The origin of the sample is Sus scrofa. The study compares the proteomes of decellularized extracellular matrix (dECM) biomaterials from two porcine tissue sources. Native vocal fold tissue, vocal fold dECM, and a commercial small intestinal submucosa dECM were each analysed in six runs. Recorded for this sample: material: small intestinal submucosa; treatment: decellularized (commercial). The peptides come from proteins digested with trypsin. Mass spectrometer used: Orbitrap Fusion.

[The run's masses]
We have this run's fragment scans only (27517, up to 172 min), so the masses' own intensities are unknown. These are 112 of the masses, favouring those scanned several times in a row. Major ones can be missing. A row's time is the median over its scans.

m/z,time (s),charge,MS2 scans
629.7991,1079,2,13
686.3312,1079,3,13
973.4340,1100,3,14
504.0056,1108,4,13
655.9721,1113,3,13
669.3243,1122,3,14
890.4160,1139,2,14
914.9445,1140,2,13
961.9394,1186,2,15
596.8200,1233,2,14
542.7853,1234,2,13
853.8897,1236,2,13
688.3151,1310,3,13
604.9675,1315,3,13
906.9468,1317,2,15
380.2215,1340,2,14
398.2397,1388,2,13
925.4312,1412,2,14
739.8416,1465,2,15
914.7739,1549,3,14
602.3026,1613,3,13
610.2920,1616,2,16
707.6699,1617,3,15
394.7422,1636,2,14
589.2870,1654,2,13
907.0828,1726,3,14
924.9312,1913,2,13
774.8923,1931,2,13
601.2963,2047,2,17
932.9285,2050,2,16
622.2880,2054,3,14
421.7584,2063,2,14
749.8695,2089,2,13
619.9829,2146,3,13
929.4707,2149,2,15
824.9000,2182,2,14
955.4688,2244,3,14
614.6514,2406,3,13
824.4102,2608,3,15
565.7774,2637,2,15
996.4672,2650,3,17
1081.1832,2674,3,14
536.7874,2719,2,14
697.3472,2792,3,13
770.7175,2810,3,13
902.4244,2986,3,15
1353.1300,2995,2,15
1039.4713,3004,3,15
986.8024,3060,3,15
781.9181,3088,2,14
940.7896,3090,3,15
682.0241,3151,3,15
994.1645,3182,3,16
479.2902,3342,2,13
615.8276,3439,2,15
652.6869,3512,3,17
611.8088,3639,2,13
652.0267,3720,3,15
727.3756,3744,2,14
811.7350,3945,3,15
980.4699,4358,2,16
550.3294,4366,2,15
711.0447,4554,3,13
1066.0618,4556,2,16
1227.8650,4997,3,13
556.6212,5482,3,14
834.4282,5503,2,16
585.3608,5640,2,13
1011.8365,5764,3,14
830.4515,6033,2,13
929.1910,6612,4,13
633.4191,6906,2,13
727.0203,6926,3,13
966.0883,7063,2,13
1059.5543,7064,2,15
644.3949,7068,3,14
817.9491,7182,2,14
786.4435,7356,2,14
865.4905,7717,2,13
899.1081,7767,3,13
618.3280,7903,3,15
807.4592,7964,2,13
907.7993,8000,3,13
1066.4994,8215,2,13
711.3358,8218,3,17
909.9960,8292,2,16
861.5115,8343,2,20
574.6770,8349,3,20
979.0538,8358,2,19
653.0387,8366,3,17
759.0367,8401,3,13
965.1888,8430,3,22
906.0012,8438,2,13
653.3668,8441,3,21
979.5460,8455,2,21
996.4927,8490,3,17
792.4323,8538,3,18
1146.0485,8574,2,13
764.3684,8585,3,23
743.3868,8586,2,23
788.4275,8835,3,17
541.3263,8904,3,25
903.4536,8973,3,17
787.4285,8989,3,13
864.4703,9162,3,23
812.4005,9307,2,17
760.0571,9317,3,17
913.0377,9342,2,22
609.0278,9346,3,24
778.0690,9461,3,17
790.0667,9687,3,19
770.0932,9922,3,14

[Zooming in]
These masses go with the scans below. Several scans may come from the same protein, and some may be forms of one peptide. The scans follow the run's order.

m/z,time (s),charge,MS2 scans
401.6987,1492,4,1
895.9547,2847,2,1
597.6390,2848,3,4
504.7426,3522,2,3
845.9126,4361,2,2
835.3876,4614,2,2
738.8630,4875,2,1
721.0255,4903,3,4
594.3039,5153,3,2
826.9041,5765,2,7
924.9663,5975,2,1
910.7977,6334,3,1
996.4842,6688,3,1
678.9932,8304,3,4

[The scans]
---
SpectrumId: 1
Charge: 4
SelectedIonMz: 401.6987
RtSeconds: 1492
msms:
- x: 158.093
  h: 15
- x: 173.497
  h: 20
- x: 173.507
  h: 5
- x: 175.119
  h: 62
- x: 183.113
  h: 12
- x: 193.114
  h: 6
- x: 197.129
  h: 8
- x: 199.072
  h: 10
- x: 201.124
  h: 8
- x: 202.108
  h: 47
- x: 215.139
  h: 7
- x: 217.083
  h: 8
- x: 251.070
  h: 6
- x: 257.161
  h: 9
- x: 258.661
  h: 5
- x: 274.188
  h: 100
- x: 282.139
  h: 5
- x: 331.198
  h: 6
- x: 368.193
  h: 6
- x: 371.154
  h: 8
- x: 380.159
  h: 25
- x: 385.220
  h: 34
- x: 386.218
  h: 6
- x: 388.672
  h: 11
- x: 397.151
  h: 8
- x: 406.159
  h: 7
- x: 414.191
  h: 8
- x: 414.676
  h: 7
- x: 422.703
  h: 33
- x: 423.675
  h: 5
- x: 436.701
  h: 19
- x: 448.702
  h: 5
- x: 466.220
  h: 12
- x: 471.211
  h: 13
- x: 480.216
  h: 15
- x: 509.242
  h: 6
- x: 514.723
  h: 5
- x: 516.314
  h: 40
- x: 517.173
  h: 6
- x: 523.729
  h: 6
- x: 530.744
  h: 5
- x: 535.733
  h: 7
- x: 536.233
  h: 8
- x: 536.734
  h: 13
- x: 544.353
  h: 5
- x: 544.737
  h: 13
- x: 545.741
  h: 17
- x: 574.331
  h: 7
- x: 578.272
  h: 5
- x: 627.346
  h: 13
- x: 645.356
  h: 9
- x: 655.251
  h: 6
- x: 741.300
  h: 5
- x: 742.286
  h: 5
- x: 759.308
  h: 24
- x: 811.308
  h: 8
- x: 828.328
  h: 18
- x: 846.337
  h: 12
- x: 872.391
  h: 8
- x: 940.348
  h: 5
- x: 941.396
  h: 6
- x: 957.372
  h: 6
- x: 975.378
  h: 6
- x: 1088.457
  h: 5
Annotated peaks:
158.093  y1-NH3
175.119  y1
183.113  int. IS-H2O
193.114  y3-H2O++
199.072  int. ES-H2O
201.124  int. IS
217.083  int. ES
251.070  int. SM(diox)
257.161  y2-NH3
258.661  y4++
274.188  y2
371.154  b6-H2O++
380.159  b6++
385.220  y3-H2O
436.701  b7++
471.211  b8-H2O++
480.216  b8++
509.242  b4
516.314  y4
517.173  int. HESM(diox)
535.733  b9-H2O++
536.233  b9-H2O++ 13C
544.737  b9++
578.272  b5-H2O
627.346  y5-H2O
645.356  y5
741.300  b6-H2O
742.286  b6-NH3
759.308  b6
872.391  b7
Peptide: NKHESM(diox)ISELEVR
Posterior probability: 85%

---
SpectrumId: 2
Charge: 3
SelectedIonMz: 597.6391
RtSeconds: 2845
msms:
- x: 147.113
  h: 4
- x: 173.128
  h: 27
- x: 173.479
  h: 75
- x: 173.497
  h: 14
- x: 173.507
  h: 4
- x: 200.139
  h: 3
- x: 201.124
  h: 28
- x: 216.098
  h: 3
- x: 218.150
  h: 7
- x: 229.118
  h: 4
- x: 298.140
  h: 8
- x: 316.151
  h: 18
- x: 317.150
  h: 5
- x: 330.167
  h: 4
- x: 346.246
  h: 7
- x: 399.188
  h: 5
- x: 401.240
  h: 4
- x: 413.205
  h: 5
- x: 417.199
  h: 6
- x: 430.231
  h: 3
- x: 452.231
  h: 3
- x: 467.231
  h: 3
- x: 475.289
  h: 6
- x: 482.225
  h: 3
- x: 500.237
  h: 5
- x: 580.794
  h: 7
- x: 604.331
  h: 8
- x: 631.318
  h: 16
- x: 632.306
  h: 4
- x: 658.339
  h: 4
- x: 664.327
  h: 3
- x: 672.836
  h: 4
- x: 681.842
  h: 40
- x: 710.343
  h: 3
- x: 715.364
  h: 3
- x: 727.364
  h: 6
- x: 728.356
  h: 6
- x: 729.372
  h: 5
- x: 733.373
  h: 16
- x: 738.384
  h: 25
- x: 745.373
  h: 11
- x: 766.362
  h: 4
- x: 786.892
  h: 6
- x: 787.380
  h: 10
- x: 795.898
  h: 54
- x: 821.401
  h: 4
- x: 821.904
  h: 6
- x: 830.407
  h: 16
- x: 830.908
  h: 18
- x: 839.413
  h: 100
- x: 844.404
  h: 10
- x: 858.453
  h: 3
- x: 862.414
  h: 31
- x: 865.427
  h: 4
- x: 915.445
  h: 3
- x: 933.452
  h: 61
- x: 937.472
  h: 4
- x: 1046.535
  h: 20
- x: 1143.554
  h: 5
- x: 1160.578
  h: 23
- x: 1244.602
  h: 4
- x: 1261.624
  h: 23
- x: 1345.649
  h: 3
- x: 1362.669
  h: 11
Annotated peaks:
147.113  y1
173.128  a2
200.139  y2-H2O
201.124  b2
216.098  int. TN
218.150  y2
229.118  int. DL
298.140  b3-H2O
316.151  b3
330.167  int. DLT
346.246  y3
417.199  int. SDLT
430.231  int. LTTN
467.231  y8++
475.289  y4
580.794  y10++
604.331  y5
672.836  y12-H2O++
681.842  y12++
715.364  y6-H2O
727.364  b7-H2O
729.372  y13-H2O++
733.373  y6
738.384  y13++
745.373  b7
786.892  y14-H2O++
787.380  b14++
795.898  y14++
830.407  y15-H2O++
830.908  y15-NH3++
839.413  y15++
844.404  y7-H2O
858.453  b8
862.414  y7
915.445  y8-H2O
933.452  y8
1046.535  y9
1143.554  y10-NH3
1160.578  y10
1244.602  y11-NH3
1261.624  y11
1345.649  y12-NH3
1362.669  y12
Peptide: ISDLTTNLAEEEEKAK
Posterior probability: 99%

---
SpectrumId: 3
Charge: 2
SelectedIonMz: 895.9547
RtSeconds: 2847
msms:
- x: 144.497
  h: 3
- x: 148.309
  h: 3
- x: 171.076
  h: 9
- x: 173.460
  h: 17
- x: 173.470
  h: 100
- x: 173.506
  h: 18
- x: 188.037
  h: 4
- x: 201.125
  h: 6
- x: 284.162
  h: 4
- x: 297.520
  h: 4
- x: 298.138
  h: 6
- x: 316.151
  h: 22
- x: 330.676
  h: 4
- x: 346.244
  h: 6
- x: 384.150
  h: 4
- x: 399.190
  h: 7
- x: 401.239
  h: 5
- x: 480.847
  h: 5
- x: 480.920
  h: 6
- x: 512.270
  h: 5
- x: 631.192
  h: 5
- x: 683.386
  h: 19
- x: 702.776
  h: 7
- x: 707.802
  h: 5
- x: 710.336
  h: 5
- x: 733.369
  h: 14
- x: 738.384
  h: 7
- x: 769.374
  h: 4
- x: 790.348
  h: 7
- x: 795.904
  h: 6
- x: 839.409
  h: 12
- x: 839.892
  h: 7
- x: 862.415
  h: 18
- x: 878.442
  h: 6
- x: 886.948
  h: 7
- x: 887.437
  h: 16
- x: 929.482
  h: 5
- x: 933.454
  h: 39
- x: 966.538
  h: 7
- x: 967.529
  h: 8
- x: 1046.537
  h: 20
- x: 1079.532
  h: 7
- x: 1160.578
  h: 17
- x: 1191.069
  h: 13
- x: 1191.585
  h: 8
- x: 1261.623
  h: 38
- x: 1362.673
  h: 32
Same neutral mass as scan 2, at another charge and at about the same time. Shared peaks include scan 2's y8, y9, y10, y11, y12, y13++, y14++ and y15++.
Annotated peaks:
201.125  b2
298.138  b3-H2O
316.151  b3
346.244  y3
512.270  b5-H2O
733.369  y6
738.384  y13++
795.904  y14++
839.409  y15++
862.415  y7
886.948  prec-H2O++
887.437  prec-NH3++
929.482  b9
933.454  y8
1046.537  y9
1160.578  y10
1261.623  y11
1362.673  y12
Peptide: ISDLTTNLAEEEEKAK
Posterior probability: 99%

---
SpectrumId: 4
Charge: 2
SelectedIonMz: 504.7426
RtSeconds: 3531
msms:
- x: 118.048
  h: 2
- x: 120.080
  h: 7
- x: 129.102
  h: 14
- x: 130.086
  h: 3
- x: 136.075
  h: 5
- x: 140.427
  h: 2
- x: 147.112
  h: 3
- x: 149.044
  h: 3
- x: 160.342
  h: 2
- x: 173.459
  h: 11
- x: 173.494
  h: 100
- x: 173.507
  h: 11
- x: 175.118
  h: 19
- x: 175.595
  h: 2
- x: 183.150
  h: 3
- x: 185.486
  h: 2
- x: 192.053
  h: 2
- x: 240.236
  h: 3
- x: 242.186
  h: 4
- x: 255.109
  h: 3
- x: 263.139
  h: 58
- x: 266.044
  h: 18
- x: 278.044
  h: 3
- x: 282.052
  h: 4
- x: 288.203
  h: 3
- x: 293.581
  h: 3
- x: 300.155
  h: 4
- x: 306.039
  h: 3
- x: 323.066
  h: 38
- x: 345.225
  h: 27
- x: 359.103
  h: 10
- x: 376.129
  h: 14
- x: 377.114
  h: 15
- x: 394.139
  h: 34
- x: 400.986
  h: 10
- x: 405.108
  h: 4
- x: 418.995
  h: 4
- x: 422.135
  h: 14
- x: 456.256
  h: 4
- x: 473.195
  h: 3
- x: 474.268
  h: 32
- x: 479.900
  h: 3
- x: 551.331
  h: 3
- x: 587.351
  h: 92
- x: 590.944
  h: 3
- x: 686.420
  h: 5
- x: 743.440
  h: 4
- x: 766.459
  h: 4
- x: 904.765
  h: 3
Annotated peaks:
175.118  y1
266.044  b2
288.203  y2
300.155  int. LEG
306.039  b3-NH3
323.066  b3
345.225  y3
394.139  a4
405.108  b4-NH3
422.135  b4
456.256  y4-H2O
474.268  y4
587.351  y5
686.420  y6
743.440  y7
Peptide: C(triox)NGVLEGIR
Posterior probability: 85%

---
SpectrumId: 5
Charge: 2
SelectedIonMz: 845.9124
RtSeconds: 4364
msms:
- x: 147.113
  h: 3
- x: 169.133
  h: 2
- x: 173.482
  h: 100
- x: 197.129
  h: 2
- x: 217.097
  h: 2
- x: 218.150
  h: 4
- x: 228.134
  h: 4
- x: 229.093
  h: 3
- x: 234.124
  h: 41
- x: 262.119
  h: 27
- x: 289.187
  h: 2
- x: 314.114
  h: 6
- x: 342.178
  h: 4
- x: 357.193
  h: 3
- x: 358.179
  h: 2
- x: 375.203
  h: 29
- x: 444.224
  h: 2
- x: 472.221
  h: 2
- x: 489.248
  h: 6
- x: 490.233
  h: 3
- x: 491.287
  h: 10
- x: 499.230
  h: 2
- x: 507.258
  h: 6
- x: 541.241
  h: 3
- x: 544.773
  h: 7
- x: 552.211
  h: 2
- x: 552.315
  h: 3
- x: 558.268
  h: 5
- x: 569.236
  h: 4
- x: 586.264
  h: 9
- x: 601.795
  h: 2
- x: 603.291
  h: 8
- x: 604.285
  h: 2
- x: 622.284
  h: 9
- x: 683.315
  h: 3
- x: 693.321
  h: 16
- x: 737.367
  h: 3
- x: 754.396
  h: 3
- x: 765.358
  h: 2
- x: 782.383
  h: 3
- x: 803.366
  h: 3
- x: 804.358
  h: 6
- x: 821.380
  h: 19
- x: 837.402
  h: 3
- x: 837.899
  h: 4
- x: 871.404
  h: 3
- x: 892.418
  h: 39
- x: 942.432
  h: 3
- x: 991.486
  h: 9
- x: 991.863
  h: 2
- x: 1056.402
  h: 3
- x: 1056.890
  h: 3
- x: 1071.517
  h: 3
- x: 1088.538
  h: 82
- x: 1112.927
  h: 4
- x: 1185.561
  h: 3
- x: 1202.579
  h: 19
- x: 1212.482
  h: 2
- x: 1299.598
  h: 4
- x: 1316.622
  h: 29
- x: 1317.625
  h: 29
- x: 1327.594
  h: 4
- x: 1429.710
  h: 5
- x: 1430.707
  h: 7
Annotated peaks:
147.113  y1
169.133  int. PV-CO
197.129  int. PV
218.150  y2
228.134  int. IN
229.093  int. NN
234.124  a2
262.119  b2
289.187  y3
342.178  int. INN
357.193  b3-H2O
358.179  b3-NH3
375.203  b3
472.221  b4-NH3
489.248  b4
490.233  y4-NH3
507.258  y4
544.773  y10++
586.264  b5-NH3
601.795  y11++
603.291  b5
622.284  y5
683.315  b6-NH3
693.321  y6
782.383  b7-NH3
803.366  y7-H2O
804.358  y7-NH3
821.380  y7
837.402  prec-NH3++
837.899  prec-NH3++ 13C
892.418  y8
991.486  y9
1071.517  y10-NH3
1088.538  y10
1185.561  y11-NH3
1202.579  y11
1299.598  y12-NH3
1316.622  y12
1317.625  y12 13C
1429.710  y13
1430.707  y13 13C
Peptide: NFINNPVAQADW(diox)AAK
Posterior probability: 90%

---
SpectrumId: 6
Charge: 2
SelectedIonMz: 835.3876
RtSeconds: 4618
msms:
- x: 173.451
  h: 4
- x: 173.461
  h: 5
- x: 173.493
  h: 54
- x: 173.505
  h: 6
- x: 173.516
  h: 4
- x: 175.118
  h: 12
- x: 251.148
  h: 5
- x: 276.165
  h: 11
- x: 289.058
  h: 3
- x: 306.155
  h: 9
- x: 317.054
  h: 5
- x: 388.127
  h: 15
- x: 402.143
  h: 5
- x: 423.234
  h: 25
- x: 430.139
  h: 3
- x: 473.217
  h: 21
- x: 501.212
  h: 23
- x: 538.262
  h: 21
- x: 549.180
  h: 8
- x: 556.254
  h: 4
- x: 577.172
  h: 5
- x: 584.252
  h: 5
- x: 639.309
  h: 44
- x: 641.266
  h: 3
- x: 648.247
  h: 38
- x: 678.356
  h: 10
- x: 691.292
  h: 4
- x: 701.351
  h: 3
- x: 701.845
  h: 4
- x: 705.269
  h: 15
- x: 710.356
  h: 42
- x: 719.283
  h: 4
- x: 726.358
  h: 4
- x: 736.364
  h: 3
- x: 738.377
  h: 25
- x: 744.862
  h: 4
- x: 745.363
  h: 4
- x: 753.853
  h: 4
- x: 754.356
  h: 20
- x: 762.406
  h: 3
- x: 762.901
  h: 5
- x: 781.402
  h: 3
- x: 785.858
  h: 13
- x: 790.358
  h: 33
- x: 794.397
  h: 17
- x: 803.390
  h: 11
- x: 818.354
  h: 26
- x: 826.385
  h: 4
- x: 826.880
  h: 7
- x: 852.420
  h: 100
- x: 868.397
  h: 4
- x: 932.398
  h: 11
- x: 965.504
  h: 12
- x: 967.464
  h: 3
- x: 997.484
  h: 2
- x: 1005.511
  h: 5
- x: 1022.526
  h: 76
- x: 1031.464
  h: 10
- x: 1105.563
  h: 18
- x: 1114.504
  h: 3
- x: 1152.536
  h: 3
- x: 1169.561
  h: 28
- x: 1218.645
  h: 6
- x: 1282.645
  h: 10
Annotated peaks:
175.118  y1
251.148  int. HL
276.165  y2
289.058  int. C(triox)H
388.127  b3
402.143  int. C(triox)HL
423.234  y3
473.217  a4
501.212  b4
538.262  y4
549.180  int. C(triox)HLM(ox)
584.252  b5-CH4SO
639.309  y5
641.266  b6-CH4SO
648.247  b5
678.356  y12-CH4SO++
701.351  y12-H2O++
701.845  y12-NH3++
705.269  b6
710.356  y12++
738.377  y6
753.853  y13-CH4SO++
754.356  b7-CH4SO
785.858  y13++
790.358  a7
803.390  prec-CH4SO++
818.354  b7
826.385  prec-H2O++
826.880  prec-NH3++
852.420  y7
868.397  b8-CH4SO
932.398  b8
965.504  y8
967.464  b9-CH4SO
1022.526  y9
1031.464  b9
1105.563  y10-CH4SO
1114.504  b10-H2O
1152.536  y10-NH3
1169.561  y10
1218.645  y11-CH4SO
1282.645  y11
Peptide: VC(triox)HLM(ox)GINVTDFTR
Posterior probability: 90%

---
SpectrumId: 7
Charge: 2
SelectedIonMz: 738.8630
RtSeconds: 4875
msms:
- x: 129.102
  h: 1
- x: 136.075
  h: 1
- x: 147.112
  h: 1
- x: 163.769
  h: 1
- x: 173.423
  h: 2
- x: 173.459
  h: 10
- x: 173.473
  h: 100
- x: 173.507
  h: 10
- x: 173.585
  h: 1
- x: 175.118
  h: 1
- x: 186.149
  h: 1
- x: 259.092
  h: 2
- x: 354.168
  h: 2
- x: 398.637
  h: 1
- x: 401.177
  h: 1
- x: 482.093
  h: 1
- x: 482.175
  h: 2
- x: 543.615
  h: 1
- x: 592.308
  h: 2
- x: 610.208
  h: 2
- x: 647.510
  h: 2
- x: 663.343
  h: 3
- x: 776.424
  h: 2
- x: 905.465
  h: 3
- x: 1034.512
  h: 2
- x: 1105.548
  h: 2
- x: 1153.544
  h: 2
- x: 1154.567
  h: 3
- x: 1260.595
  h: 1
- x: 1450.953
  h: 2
Annotated peaks:
175.118  y1
259.092  b2
354.168  b3-H2O
592.308  y6
663.343  y7
776.424  y8
905.465  y9
1034.512  y10
1105.548  y11
Peptide: EELAEELASSVSGR
Posterior probability: 90%

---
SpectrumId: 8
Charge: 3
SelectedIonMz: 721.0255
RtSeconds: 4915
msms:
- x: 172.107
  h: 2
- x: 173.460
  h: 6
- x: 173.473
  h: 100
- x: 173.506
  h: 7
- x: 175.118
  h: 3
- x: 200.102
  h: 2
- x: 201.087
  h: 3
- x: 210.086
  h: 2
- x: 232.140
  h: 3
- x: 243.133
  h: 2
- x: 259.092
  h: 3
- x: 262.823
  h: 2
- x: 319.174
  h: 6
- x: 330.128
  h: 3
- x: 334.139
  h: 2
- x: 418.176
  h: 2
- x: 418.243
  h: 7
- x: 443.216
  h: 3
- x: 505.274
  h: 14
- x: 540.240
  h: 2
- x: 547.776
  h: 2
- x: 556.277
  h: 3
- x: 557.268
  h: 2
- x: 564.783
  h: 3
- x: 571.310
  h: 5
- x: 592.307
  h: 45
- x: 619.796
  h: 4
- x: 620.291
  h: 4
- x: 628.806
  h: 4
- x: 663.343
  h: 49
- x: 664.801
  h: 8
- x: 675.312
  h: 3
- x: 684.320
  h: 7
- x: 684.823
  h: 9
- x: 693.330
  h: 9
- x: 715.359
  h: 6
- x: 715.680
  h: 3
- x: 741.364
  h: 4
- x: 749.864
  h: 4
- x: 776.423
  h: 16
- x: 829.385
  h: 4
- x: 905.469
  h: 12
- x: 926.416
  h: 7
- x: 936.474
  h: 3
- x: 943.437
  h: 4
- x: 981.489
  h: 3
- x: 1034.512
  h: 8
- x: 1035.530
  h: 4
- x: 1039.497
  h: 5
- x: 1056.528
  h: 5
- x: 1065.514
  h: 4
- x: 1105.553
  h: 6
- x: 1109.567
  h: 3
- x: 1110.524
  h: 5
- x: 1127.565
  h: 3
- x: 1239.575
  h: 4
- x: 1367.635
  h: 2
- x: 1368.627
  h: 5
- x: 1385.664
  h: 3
Relative to scan 7, this peptide measures about 684.34 Da heavier. The peaks in common include that scan's y1, y6, y7, y8, y9, y10 and y11. Moved by the same mass: scan 7's b2 to 943.437 (b8 here).
Annotated peaks:
172.107  a2
175.118  y1
200.102  b2
201.087  int. AE
232.140  y2
243.133  int. LE
259.092  int. EE
319.174  y3
330.128  int. AEE
418.243  y4
443.216  int. EELA
505.274  y5
540.240  b5-NH3
592.307  y6
619.796  b11-H2O++
620.291  b11-NH3++
628.806  b11++
663.343  y7
684.320  b12-H2O++
684.823  b12-NH3++
693.330  b12++
715.359  prec-NH3+++
741.364  b13-NH3++
749.864  b13++
776.423  y8
905.469  y9
926.416  b8-NH3
943.437  b8
981.489  y18++
1034.512  y10
1039.497  b9-NH3
1056.528  b9
1105.553  y11
1109.567  b10-H2O
1110.524  b10-NH3
1127.565  b10
1239.575  b11-NH3
1367.635  b12-H2O
1368.627  b12-NH3
1385.664  b12
Peptide: QADLEKEELAEELASSVSGR
Posterior probability: 99%

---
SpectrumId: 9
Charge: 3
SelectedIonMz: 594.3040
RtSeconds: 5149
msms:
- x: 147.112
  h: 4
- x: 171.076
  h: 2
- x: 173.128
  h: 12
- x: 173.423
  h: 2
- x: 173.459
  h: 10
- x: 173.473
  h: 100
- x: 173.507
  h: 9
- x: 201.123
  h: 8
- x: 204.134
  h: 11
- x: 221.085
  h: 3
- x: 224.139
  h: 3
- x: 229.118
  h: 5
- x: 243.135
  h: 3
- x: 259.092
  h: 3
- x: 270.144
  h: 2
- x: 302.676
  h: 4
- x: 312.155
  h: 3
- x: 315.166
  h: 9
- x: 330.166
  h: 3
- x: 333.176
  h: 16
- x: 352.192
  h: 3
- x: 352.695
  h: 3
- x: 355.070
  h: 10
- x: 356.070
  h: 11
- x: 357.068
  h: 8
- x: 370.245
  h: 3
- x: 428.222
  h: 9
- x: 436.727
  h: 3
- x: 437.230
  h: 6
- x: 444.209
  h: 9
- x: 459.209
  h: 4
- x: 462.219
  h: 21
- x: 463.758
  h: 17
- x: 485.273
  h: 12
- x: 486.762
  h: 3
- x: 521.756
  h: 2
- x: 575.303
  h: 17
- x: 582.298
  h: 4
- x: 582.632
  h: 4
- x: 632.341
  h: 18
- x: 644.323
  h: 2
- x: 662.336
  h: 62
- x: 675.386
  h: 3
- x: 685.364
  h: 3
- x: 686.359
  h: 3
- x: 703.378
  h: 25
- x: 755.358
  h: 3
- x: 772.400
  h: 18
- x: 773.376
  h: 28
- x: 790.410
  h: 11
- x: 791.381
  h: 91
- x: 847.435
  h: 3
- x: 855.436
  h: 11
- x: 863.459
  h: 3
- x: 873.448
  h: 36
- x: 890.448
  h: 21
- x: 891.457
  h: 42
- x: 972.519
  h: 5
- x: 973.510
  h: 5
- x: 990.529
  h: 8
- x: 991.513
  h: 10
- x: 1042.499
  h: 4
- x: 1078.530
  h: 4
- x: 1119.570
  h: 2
Annotated peaks:
147.112  y1
173.128  int. TV-CO
201.123  int. TV
204.134  y2
229.118  int. VE
243.135  int. LE
259.092  int. EE
312.155  int. TVE-H2O
315.166  y3-H2O
330.166  int. TVE
333.176  y3
352.192  b6++
370.245  b3
436.727  y8-H2O++
437.230  b8-H2O++
444.209  y4-H2O
459.209  int. ESLE
462.219  y4
485.273  b4
486.762  b9-H2O++
575.303  y5
632.341  b5
644.323  y6-H2O
662.336  y6
675.386  a6
685.364  b6-H2O
686.359  b6-NH3
703.378  b6
772.400  b7-H2O
773.376  b7-NH3
790.410  b7
791.381  y7
863.459  a8
873.448  b8-H2O
890.448  y8
891.457  b8
972.519  b9-H2O
973.510  b9-NH3
990.529  b9
1078.530  y10
1119.570  b10
Peptide: KLQDFASTVESLEEGK
Posterior probability: 99%

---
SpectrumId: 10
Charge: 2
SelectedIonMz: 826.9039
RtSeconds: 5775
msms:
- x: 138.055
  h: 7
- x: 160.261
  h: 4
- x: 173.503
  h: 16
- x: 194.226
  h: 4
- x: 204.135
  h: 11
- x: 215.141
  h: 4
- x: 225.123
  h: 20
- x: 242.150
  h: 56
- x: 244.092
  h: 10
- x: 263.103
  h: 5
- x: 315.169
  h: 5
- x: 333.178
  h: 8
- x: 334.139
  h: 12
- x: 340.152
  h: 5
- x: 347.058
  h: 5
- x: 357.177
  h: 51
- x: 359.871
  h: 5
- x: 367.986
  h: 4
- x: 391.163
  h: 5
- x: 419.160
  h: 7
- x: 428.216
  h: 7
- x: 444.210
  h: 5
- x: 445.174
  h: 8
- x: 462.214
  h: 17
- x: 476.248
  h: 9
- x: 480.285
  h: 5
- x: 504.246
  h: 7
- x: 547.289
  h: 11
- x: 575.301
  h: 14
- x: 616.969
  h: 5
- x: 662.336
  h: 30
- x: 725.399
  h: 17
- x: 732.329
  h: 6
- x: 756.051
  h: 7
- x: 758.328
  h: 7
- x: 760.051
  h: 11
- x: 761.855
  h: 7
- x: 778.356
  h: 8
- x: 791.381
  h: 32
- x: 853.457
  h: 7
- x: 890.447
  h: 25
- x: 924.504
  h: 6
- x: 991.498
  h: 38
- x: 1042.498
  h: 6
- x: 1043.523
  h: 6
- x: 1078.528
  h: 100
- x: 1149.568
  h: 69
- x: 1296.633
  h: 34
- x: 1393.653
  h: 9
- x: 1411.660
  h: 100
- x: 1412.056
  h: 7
Compared with scan 9, this peptide measures about 128.10 Da lighter. The peaks in common include scan 9's y2, y3, y5, y6, y7, y8 and y10. Shifted by that mass: that scan's b3 to 242.150 (b2 here), b4 to 357.177 (b3 here), b5 to 504.246 (b4 here).
Annotated peaks:
204.135  y2
225.123  b2-NH3
242.150  b2
244.092  int. QD
263.103  int. DF
315.169  y3-H2O
333.178  y3
334.139  int. DFA
340.152  b3-NH3
357.177  b3
391.163  int. QDF
444.210  y4-H2O
476.248  a4
504.246  b4
575.301  y5
662.336  y6
761.855  y14-NH3++
791.381  y7
890.447  y8
991.498  y9
1078.528  y10
1149.568  y11
1296.633  y12
1393.653  y13-H2O
1411.660  y13
Peptide: LQDFASTVESLEEGK
Posterior probability: 99%

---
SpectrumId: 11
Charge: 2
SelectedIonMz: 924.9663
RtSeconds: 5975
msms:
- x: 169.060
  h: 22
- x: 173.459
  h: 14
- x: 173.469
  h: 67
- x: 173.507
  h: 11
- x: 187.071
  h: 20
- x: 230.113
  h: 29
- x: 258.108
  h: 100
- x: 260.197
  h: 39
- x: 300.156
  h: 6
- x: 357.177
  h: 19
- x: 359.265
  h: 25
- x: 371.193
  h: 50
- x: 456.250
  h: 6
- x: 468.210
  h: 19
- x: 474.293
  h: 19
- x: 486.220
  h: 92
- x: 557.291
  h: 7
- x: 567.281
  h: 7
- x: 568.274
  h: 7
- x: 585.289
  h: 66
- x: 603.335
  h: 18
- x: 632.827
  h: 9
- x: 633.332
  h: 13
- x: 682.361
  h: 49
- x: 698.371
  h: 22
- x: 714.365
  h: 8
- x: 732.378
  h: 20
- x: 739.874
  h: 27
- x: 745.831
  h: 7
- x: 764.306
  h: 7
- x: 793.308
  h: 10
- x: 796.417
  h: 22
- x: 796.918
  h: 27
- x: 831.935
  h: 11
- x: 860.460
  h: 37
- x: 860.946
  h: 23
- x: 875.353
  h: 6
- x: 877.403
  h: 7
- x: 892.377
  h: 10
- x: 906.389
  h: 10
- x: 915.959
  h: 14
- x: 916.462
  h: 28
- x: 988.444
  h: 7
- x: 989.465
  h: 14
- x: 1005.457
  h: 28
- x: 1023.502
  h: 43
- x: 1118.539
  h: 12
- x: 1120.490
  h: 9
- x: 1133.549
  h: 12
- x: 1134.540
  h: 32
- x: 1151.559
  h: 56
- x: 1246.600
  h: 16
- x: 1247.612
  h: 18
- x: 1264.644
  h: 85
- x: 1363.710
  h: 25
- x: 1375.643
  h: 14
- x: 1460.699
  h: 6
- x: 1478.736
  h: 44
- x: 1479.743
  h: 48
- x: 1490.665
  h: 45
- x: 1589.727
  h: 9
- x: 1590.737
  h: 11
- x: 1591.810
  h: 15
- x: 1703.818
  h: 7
Annotated peaks: none made
Peptide: no peptide assigned

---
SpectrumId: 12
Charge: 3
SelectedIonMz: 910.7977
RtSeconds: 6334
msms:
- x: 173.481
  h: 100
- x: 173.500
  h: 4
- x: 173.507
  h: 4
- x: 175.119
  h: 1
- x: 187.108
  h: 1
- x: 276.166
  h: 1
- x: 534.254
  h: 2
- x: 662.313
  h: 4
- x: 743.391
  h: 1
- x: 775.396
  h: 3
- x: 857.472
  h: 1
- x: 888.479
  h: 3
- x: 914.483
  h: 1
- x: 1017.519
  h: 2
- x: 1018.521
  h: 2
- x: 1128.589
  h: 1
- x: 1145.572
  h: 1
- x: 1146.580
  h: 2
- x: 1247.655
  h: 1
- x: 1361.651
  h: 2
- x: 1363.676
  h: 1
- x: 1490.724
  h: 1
Annotated peaks:
175.119  y1
276.166  y2
534.254  y4
662.313  y5
743.391  b7
775.396  y6
888.479  y7
1017.519  y8
1018.521  y8 13C
1128.589  b11
1145.572  y9
1146.580  y9 13C
1361.651  y11
Peptide: LAK(cm)DVASLGSQLQDTQELLQEETR
Posterior probability: 35%

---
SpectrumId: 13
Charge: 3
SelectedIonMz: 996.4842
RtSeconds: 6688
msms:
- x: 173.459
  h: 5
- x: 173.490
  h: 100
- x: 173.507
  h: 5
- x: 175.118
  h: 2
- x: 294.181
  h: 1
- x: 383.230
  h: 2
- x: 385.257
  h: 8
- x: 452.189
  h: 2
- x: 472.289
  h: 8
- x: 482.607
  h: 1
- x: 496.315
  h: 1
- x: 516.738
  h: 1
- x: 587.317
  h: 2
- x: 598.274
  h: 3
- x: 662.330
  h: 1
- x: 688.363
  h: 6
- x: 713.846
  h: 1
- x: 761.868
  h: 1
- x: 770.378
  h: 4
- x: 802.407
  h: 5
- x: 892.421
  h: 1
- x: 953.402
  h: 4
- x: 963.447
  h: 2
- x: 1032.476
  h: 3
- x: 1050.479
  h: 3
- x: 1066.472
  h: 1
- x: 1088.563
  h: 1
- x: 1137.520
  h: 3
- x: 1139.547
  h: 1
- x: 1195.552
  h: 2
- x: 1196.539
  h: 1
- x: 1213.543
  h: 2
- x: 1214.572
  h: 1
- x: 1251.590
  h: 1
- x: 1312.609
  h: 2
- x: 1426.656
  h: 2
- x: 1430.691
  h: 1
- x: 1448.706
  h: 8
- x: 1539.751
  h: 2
Annotated peaks:
175.118  y1
383.230  int. PTIA
385.257  y3
452.189  b4
472.289  y4
496.315  int. PTIAL
516.738  b10-H2O++
587.317  y5
598.274  b11-H2O++
662.330  b6
688.363  y6
713.846  b13++
761.868  b14-NH3++
770.378  b14++
802.407  y7
892.421  b8
953.402  y8
963.447  b9
1032.476  b10-H2O
1050.479  b10
1066.472  y9
1137.520  y10
1195.552  b11-H2O
1196.539  b11-NH3
1213.543  b11
1312.609  b12
1426.656  b13
1430.691  y13-H2O
1448.706  y13
1539.751  b14
Peptide: ADHQPLTEASYVNLPTIALC(triox)NTDSPLR
Posterior probability: 90%

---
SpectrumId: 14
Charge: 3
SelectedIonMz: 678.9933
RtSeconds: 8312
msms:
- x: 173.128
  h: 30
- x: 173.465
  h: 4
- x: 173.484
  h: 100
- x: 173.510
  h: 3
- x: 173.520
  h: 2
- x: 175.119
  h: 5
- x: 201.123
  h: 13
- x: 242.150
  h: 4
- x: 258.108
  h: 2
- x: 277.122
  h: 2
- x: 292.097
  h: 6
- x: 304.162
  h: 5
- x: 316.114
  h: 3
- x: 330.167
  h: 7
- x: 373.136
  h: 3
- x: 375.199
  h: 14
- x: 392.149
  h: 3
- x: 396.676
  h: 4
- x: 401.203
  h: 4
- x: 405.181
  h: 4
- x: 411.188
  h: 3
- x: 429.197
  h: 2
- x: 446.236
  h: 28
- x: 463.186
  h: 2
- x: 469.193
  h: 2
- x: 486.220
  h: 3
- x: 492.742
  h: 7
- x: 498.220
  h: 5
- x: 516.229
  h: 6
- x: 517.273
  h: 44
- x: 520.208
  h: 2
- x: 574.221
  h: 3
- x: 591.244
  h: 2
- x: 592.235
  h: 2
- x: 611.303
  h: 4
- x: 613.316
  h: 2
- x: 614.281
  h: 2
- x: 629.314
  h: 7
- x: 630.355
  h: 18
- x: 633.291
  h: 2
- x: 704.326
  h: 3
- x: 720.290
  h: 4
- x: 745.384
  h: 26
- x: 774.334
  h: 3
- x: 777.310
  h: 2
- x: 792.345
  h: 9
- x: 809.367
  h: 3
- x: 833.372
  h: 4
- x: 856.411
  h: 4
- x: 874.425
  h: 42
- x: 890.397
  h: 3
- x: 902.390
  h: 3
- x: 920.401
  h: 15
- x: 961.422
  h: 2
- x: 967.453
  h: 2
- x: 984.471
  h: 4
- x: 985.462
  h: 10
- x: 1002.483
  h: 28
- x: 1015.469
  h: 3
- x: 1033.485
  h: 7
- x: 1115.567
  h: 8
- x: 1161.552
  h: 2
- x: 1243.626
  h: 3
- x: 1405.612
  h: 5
Annotated peaks:
173.128  a2
175.119  y1
201.123  b2
242.150  int. QL
258.108  int. QE
277.122  int. LM(diox)
292.097  int. M(diox)Q
304.162  y2
316.114  int. EAD
330.167  b3
373.136  int. QED
375.199  y3
392.149  int. DLM(diox)
401.203  b4
405.181  int. LM(diox)Q
429.197  int. LEAD
446.236  y4
463.186  int. ADLM(diox)
486.220  int. LQED
492.742  y9-H2O++
498.220  b5-H2O
516.229  b5
517.273  y5
520.208  int. DLM(diox)Q
611.303  b6-H2O
613.316  y11-H2O++
629.314  b6
630.355  y6
745.384  y7
774.334  b7-H2O
792.345  b7
809.367  y14-NH3++
856.411  y8-H2O
874.425  y8
902.390  b8-H2O
920.401  b8
984.471  y9-H2O
985.462  y9-NH3
1002.483  y9
1015.469  b9-H2O
1033.485  b9
1115.567  y10
1161.552  b10
1243.626  y11
1405.612  b12
Peptide: SLEADLM(diox)QLQEDLAAAER
Posterior probability: 90%

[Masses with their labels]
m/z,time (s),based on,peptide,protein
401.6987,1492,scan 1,NKHESM(diox)ISELEVR,Myosin-11 (A0A8D1AHE1)
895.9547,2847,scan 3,ISDLTTNLAEEEEKAK,Myosin-11 (A0A8D1AHE1)
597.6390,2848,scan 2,ISDLTTNLAEEEEKAK,Myosin-11 (A0A8D1AHE1)
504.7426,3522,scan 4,C(triox)NGVLEGIR,Myosin-11 (A0A8D1AHE1) (or a close relative)
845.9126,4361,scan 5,NFINNPVAQADW(diox)AAK,Myosin-11 (A0A8D1AHE1)
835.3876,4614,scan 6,VC(triox)HLM(ox)GINVTDFTR,Myosin-11 (A0A8D1AHE1)
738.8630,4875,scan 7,EELAEELASSVSGR,Myosin-11 (A0A8D1AHE1)
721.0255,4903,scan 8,QADLEKEELAEELASSVSGR,Myosin-11 (A0A8D1AHE1)
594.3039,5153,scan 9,KLQDFASTVESLEEGK,Myosin-11 (A0A8D1AHE1)
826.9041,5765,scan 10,LQDFASTVESLEEGK,Myosin-11 (A0A8D1AHE1)
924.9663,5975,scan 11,not assigned,-
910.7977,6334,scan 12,LAK(cm)DVASLGSQLQDTQELLQEETR (only a guess),"Myosin-11 (A0A8D1AHE1), if the peptide is right"
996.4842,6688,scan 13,ADHQPLTEASYVNLPTIALC(triox)NTDSPLR,RPSA
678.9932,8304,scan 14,SLEADLM(diox)QLQEDLAAAER,Myosin-11 (A0A8D1AHE1)

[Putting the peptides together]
- Scans 1, 2, 3, 4, 5, 6, 7, 8, 9, 10 and 14: 10 peptides of Myosin-11 (A0A8D1AHE1). These scans cover residues 19-33, 333-346, 653-661, 960-975, 982-994, 1331-1346, 1636-1653 and 1657-1676 of its 1890 residues. 1 of the peptides could also come from a close relative. Scan 12 may belong here too.